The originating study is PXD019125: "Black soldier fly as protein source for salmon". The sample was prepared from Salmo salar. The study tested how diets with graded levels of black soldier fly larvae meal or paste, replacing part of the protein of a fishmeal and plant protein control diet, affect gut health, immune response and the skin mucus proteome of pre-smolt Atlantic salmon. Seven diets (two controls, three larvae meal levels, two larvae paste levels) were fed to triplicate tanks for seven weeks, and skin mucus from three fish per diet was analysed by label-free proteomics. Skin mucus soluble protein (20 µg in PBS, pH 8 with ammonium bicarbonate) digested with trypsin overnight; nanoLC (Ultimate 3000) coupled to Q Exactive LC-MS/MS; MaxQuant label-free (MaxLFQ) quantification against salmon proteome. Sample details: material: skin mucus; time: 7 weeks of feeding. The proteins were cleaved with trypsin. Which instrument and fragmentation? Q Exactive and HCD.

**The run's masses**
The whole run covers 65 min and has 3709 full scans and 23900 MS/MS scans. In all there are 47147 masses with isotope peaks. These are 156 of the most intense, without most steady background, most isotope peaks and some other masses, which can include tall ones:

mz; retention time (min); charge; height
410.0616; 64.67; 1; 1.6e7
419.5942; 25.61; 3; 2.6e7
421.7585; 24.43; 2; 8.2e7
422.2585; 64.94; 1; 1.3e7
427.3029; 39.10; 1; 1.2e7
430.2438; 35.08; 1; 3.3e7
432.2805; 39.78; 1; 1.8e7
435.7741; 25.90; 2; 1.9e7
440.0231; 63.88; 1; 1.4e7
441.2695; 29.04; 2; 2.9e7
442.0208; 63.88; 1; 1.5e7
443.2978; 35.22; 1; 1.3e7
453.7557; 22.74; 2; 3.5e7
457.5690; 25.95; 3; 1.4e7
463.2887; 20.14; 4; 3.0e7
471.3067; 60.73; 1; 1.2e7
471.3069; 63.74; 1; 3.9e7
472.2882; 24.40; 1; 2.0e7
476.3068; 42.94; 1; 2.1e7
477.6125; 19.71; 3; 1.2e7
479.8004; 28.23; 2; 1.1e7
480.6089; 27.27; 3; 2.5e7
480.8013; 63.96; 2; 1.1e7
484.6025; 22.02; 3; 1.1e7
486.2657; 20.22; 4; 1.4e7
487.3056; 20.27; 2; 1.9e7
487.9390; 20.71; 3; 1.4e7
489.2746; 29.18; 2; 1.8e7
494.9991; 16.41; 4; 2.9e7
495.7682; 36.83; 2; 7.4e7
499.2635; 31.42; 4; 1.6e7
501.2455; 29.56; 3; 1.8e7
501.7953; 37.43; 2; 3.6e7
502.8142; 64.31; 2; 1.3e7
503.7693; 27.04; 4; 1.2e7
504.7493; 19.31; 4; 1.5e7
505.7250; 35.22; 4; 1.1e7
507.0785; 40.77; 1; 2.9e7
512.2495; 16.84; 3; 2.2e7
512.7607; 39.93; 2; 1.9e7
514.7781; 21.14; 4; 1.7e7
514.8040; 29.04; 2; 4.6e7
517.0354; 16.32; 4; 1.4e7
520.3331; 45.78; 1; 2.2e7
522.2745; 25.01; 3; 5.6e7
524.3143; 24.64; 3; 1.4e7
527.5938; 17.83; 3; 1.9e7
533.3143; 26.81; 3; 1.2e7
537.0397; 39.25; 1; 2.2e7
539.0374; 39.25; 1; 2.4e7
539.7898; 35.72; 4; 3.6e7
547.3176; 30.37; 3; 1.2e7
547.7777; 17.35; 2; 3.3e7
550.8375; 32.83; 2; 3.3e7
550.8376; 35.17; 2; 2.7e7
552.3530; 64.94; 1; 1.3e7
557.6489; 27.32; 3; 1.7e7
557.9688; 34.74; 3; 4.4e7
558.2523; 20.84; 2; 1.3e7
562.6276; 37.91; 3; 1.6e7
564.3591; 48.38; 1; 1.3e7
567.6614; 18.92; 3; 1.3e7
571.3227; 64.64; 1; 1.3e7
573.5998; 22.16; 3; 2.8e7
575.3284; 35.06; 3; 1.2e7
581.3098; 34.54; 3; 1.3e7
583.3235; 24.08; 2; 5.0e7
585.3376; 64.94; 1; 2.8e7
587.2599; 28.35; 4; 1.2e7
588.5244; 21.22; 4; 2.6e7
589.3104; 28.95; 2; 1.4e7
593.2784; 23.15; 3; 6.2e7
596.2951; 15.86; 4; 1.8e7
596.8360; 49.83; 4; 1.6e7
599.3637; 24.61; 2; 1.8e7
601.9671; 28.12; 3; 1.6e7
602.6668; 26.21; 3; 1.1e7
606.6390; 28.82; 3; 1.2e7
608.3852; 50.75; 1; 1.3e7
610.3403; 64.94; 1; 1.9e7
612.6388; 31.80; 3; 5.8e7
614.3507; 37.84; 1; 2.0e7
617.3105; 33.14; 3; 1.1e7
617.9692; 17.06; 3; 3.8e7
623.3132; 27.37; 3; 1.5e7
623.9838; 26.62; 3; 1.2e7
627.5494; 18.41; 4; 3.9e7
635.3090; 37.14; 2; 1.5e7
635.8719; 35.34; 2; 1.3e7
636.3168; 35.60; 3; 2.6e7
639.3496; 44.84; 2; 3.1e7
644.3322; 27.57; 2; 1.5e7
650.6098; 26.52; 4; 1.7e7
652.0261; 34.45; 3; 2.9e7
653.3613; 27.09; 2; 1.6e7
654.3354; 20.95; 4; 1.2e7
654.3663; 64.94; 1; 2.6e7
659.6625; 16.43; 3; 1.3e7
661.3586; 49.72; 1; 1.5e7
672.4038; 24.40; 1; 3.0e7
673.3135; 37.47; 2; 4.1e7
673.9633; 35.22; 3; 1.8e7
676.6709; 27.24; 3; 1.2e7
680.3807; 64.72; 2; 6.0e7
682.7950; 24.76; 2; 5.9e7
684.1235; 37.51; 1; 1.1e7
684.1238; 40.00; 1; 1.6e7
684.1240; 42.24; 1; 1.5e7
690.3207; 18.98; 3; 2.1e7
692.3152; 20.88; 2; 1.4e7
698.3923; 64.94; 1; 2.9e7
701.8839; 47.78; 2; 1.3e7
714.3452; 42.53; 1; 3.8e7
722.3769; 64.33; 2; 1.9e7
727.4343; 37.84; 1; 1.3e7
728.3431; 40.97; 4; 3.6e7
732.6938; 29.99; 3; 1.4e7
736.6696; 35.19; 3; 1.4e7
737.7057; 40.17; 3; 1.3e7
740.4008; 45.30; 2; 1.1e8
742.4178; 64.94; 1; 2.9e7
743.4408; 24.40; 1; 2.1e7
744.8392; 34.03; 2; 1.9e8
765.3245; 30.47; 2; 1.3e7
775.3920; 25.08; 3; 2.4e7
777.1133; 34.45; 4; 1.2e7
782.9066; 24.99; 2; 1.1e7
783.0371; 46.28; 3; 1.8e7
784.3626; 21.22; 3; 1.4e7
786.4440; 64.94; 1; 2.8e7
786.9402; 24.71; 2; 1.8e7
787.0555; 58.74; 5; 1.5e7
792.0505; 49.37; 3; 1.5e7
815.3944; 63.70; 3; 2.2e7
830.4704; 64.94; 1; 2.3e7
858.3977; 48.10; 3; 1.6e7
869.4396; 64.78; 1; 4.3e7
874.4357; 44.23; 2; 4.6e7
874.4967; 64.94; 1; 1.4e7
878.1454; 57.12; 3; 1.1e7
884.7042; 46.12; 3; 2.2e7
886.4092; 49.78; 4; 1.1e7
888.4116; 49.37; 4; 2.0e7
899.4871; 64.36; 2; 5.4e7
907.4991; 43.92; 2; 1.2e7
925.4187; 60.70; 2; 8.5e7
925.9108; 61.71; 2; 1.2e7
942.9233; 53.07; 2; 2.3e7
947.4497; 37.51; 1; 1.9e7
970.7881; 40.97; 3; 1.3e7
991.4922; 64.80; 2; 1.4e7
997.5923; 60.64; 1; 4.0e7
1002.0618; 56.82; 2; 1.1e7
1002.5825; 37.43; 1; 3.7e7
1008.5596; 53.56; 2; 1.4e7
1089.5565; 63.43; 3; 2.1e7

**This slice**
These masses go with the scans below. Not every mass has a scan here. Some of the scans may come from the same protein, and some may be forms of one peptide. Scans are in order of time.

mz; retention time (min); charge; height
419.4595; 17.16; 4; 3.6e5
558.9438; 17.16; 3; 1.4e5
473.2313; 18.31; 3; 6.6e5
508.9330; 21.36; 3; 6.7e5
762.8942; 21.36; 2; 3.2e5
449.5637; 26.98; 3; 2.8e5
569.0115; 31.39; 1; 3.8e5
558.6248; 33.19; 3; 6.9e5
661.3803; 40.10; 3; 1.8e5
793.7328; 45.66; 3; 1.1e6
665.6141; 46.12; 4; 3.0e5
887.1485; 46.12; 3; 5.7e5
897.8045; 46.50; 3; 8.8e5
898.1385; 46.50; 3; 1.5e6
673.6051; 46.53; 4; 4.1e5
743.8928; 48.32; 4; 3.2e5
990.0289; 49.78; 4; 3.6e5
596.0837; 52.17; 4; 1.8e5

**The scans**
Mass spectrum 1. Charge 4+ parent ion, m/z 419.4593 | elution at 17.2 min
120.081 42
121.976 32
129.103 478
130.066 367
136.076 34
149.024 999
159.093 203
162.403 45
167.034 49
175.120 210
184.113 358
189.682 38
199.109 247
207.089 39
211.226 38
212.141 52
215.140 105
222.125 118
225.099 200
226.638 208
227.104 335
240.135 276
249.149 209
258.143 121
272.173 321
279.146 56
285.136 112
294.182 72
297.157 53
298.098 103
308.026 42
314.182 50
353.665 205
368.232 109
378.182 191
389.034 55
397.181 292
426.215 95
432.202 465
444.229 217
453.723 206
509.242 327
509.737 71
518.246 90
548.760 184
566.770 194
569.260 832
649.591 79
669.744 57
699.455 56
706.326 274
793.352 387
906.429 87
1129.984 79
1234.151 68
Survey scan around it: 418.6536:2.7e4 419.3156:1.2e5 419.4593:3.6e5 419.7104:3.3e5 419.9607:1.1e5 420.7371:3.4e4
Candidate sequences:
  EKWVPEISHHC[Carbamidomethyl]PR (near certain)
Explained peaks: 569.260 [y4], 432.202 [y3], 793.352 [y6], 227.104 [internal-PE], 509.242 [y8-H2O++], 272.173 [y2], 397.181 [y6++], 240.135 [b2-H2O], 706.326 [y5], 199.109 [internal-PE-CO], 444.229 [b3], 175.120 [y1], 453.723 [y7++], 353.665 [y5++], 159.093 [immonium W], 225.099 [internal-SH], 566.770 [y9++], 378.182 [y9+++], 258.143 [b2], 285.136 [y4++], 298.098 [internal-HC[Carbamidomethyl]], 426.215 [b3-H2O], 518.246 [y8++], 906.429 [y7], 509.737 [y8-NH3++], 207.089 [internal-SH-H2O]

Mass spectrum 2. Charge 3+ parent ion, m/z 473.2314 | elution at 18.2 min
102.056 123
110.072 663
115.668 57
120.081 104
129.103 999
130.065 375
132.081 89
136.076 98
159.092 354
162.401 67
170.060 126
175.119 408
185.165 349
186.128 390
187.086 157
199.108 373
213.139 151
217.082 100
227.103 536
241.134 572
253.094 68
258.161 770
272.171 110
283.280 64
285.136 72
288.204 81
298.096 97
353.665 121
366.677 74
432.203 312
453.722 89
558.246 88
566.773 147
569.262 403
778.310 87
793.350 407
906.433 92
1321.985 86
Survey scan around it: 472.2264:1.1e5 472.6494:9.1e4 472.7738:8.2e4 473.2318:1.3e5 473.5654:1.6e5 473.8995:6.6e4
Relative to scan 1, the neutral mass is about 257.14 Da lighter. Shared peaks include that scan's y3, y4, y4++, y5++, y6, y7, y7++ and y9++.
Candidate sequences:
  WVPEISHHC[Carbamidomethyl]PR (near certain)
Explained peaks: 258.161 [a2], 110.072 [immonium H], 227.103 [internal-PE], 175.119 [y1], 793.350 [y6], 569.262 [y4], 199.108 [internal-PE-CO], 159.092 [immonium W], 432.203 [y3], 566.773 [y9++], 102.056 [immonium E], 353.665 [y5++], 272.171 [y2], 298.096 [internal-HC[Carbamidomethyl]], 906.433 [y7], 453.722 [y7++], 285.136 [y4++]

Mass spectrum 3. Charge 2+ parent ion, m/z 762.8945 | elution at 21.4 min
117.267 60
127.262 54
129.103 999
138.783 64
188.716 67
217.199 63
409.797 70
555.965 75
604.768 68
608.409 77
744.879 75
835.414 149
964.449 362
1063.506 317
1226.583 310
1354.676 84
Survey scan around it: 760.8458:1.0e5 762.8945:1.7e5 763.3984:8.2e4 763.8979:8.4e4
Candidate sequences:
  AVKYVEC[Carbamidomethyl]SALTQR (very likely)
Explained peaks: 964.449 [y8], 1226.583 [y10], 835.414 [y7], 1354.676 [y11]

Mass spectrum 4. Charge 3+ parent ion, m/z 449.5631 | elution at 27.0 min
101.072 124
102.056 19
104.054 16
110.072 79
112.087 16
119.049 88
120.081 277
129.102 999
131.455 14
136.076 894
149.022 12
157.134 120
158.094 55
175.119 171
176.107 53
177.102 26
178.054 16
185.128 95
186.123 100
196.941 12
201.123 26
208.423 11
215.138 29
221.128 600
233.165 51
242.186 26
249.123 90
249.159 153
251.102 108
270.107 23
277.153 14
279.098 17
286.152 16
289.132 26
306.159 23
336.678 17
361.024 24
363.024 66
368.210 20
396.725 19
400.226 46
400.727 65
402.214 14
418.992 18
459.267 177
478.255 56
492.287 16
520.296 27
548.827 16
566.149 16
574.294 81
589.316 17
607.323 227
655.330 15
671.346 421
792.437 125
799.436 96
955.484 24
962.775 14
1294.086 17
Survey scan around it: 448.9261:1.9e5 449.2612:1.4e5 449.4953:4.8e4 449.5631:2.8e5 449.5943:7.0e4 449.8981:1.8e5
Candidate sequences:
  YLDYGKSTLMR (near certain)
Explained peaks: 136.076 [immonium Y], 607.323 [y5], 175.119 [y1], 249.159 [a2], 792.437 [y7], 478.255 [y8++], 158.094 [y1-NH3], 520.296 [y4], 289.132 [y2-NH3], 955.484 [y8], 306.159 [y2], 368.210 [y6++], 396.725 [y7++], 589.316 [y5-H2O], 112.087 [immonium R-NH3], 104.054 [immonium M], 277.153 [b2], 402.214 [y3-NH3]

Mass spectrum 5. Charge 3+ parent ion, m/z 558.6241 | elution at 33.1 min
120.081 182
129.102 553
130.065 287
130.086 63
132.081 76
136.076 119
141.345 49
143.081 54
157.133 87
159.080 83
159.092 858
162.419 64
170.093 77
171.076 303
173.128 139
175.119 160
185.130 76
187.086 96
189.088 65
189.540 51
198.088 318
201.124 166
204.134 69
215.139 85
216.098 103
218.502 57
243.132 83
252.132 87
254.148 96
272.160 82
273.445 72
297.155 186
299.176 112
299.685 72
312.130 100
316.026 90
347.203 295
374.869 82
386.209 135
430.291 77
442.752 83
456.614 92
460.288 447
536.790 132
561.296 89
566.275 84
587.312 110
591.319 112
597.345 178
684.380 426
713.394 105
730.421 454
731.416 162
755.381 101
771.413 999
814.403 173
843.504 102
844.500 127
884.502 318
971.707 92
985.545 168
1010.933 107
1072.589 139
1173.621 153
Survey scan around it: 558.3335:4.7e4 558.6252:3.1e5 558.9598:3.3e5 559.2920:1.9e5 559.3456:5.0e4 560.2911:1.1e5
Candidate sequences:
  QSVWTSTISSHLATR (near certain)
Explained peaks: 771.413 [y7], 159.092 [immonium W], 460.288 [y4], 684.380 [y6], 198.088 [b2-H2O], 884.502 [y8], 171.076 [internal-TS-H2O], 347.203 [y3], 297.155 [b3-H2O], 597.345 [y5], 985.545 [y9], 201.124 [internal-IS], 175.119 [y1], 1173.621 [y11], 173.128 [internal-IS-CO], 386.209 [y7++], 536.790 [y10++], 299.176 [y5++], 587.312 [y11++], 216.098 [b2], 312.130 [internal-SSH], 157.133 [internal-LA-CO], 215.139 [internal-TI], 442.752 [y8++], 185.130 [internal-LA], 189.088 [internal-TS]

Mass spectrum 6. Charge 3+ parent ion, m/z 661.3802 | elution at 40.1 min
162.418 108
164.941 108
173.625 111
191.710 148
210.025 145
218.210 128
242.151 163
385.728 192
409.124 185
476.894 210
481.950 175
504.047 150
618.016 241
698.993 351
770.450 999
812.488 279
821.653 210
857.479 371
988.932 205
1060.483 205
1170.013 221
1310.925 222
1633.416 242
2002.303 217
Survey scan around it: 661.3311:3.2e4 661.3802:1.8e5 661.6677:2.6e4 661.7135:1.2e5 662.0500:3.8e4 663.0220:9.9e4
Candidate sequences:
  ALKEASLVIAESPSGLQLR (toss-up)
Explained peaks: 770.450 [y7], 857.479 [y8], 812.488 [b8], 385.728 [y7++]

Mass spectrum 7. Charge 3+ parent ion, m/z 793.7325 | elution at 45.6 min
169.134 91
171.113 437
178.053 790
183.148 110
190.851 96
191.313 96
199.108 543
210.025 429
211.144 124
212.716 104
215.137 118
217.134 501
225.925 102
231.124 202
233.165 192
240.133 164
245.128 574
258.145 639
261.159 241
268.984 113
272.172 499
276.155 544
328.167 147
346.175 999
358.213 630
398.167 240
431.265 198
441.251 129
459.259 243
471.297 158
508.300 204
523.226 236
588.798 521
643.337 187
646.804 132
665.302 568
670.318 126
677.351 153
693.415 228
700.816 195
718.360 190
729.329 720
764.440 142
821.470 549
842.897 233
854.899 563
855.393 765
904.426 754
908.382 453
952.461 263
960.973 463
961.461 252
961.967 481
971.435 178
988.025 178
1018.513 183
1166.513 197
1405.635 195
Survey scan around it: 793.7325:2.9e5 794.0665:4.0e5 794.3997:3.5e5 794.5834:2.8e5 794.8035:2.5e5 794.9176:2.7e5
Candidate sequences:
  TPFLLVGTQMDLRDDSNTVEK (very likely)
Explained peaks: 346.175 [b3], 855.393 [y15++ iso1], 904.426 [y16++], 258.145 [y2-H2O], 358.213 [internal-PFL], 854.899 [y15++], 276.155 [y2], 199.108 [b2], 588.798 [y10++], 960.973 [y17++], 171.113 [a2], 952.461 [b17++], 459.259 [b4], 431.265 [a4], 1405.635 [y12-NH3], 471.297 [internal-PFLL], 677.351 [y6], 328.167 [b3-H2O], 441.251 [b4-H2O]

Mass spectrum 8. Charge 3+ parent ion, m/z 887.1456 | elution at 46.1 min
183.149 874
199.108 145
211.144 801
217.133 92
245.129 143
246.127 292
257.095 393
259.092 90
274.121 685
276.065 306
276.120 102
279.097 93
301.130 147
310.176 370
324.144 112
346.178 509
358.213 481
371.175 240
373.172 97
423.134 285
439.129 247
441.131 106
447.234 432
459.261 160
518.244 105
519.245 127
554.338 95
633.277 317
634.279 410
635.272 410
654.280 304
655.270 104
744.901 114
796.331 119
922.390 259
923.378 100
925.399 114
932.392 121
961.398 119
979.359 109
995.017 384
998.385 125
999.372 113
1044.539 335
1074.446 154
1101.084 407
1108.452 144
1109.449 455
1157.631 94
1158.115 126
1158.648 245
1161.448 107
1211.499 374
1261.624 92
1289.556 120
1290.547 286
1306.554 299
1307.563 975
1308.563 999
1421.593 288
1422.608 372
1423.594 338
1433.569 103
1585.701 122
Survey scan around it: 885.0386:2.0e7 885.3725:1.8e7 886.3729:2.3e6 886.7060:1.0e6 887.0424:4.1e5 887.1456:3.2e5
Candidate sequences:
  TPFLLVGTQVDLRDDSNTVEKLAK (very likely)
Explained peaks: 346.178 [b3], 1101.084 [y20++], 995.017 [y18++], 1044.539 [y19++], 459.261 [b4], 199.108 [b2], 744.901 [y13++], 554.338 [b5-H2O], 1157.631 [y21++]

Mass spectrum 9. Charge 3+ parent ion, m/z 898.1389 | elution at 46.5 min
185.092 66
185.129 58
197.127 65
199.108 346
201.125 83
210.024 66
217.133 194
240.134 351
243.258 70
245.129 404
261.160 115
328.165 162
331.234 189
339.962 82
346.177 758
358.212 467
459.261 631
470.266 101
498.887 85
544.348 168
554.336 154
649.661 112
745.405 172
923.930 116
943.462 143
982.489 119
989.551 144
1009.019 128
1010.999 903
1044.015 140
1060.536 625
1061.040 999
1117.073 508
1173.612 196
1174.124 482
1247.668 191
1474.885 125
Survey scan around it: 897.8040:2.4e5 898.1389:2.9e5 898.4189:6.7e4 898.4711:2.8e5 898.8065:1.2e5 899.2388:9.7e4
Candidate sequences:
  TPFLLVGTQMDLRDDSNTVEKLAK selected as M+1 (very likely)
Explained peaks: 1061.040 [y19++ iso1], 1010.999 [y18++], 346.177 [b3], 459.261 [b4], 1060.536 [y19++], 1117.073 [y20++], 358.212 [internal-PFL], 245.129 [internal-PF], 199.108 [b2], 1173.612 [y21++], 217.133 [internal-PF-CO], 331.234 [y3], 328.165 [b3-H2O], 554.336 [b5-H2O], 989.551 [y9], 943.462 [b17-H2O++], 1044.015 [b19-NH3++], 982.489 [y17++], 261.160 [internal-FL], 201.125 [y2-NH3], 185.129 [internal-LA]

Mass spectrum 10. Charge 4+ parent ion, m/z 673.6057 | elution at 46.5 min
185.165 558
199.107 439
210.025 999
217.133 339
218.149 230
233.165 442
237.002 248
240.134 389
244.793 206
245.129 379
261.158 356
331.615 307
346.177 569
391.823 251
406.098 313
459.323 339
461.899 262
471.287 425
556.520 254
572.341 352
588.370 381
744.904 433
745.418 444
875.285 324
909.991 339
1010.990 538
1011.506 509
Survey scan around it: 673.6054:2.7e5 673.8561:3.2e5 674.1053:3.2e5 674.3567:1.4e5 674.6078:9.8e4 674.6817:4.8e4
Compared with scan 7, this peptide measures about 312.22 Da heavier. The peaks in common include that scan's b2 and b3. Shifted by that mass, divided by the ion's charge: that scan's y2 to 588.370 (y5 here), y10++ to 744.904 (y13++ here), y15++ to 1010.990 (y18++ here).
Candidate sequences:
  TPFLLVGTQMDLRDDSNTVEKLAK (very likely)
Explained peaks: 346.177 [b3], 1010.990 [y18++], 199.107 [b2], 744.904 [y13++], 588.370 [y5], 572.341 [b5], 459.323 [y4], 218.149 [y2]

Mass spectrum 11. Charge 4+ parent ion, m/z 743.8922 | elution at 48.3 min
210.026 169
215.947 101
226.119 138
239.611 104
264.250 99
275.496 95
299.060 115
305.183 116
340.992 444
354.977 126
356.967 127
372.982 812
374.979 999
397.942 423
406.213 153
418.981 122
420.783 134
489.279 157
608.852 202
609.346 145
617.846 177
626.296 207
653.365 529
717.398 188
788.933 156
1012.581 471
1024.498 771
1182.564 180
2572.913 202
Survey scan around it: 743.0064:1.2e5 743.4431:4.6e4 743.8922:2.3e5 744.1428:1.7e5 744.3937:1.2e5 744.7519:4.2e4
Candidate sequences:
  HLREGGLLTLSGAQAALTGTPGMLGYGMAK selected as M+1 (very likely)
Explained peaks: 1024.498 [y10], 653.365 [b13++], 626.296 [y6], 608.852 [b12-H2O++], 717.398 [b14++], 1182.564 [y12], 617.846 [b12++], 489.279 [b9++], 406.213 [y4]

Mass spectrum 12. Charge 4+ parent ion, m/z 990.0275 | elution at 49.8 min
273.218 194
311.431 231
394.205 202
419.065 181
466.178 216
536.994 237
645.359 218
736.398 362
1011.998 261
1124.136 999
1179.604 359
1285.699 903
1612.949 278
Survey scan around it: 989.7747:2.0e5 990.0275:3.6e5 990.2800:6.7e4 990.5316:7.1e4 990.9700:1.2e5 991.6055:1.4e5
Candidate sequences:
  AAVHQLC[Carbamidomethyl]QSLAGTNSGLPPQAAAVTILPITLDTPMNRK selected as M+2 (toss-up)
Explained peaks: 1124.136 [y21++], 1285.699 [y11], 1179.604 [b11], 645.359 [y5]

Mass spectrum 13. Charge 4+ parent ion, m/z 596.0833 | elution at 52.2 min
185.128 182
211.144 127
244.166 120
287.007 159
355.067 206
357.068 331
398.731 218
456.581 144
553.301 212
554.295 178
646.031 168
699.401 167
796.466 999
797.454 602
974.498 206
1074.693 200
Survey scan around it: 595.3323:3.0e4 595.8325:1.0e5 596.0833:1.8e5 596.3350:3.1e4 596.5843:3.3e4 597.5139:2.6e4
Candidate sequences:
  GLKNVFDEAILAALEPPETKPK selected as M+1 (toss-up)
Explained peaks: 796.466 [y7], 398.731 [y7++], 553.301 [internal-PPETK], 974.498 [b9], 185.128 [internal-AI], 699.401 [y6], 244.166 [y2]

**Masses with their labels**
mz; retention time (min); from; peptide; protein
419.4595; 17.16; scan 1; EKWVPEISHHC[Carbamidomethyl]PR; CDC42
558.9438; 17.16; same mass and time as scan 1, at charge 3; EKWVPEISHHC[Carbamidomethyl]PR; CDC42
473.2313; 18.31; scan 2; WVPEISHHC[Carbamidomethyl]PR; CDC42
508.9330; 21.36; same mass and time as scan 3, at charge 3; AVKYVEC[Carbamidomethyl]SALTQR; CDC42
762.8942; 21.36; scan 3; AVKYVEC[Carbamidomethyl]SALTQR; CDC42
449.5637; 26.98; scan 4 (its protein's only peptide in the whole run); YLDYGKSTLMR; UBA (rests on one peptide)
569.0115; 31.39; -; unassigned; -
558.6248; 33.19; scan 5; QSVWTSTISSHLATR; DHPR
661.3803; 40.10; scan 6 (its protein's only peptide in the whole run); ALKEASLVIAESPSGLQLR (uncertain); Stomatin isoform X1 (A0A1S3LC39), if the peptide is right (rests on one peptide)
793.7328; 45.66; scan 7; TPFLLVGTQMDLRDDSNTVEK; a variant or close relative of CDC42
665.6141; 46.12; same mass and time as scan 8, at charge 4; TPFLLVGTQVDLRDDSNTVEKLAK; CDC42
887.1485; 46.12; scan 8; TPFLLVGTQVDLRDDSNTVEKLAK; CDC42
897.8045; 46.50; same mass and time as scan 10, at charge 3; TPFLLVGTQMDLRDDSNTVEKLAK; a variant or close relative of CDC42
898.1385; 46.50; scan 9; TPFLLVGTQMDLRDDSNTVEKLAK selected as M+1; a variant or close relative of CDC42
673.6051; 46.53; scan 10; TPFLLVGTQMDLRDDSNTVEKLAK; a variant or close relative of CDC42
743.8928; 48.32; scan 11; HLREGGLLTLSGAQAALTGTPGMLGYGMAK selected as M+1; DHPR
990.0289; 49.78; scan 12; AAVHQLC[Carbamidomethyl]QSLAGTNSGLPPQAAAVTILPITLDTPMNRK selected as M+2 (uncertain); DHPR, if the peptide is right
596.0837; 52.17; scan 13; GLKNVFDEAILAALEPPETKPK selected as M+1 (uncertain); CDC42, if the peptide is right

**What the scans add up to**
- Scans 1, 2, 3, 7, 8, 9 and 10: 6 peptides of Cell division control protein 42 homolog (CDC42, B5XE81) or of its close relatives. Scan 13 may belong here too.
- Scans 5 and 11: 2 peptides of Dihydropteridine reductase (DHPR, B5XEA8). These scans cover residues 106-150 of its 238 residues. Scan 12 may belong here too.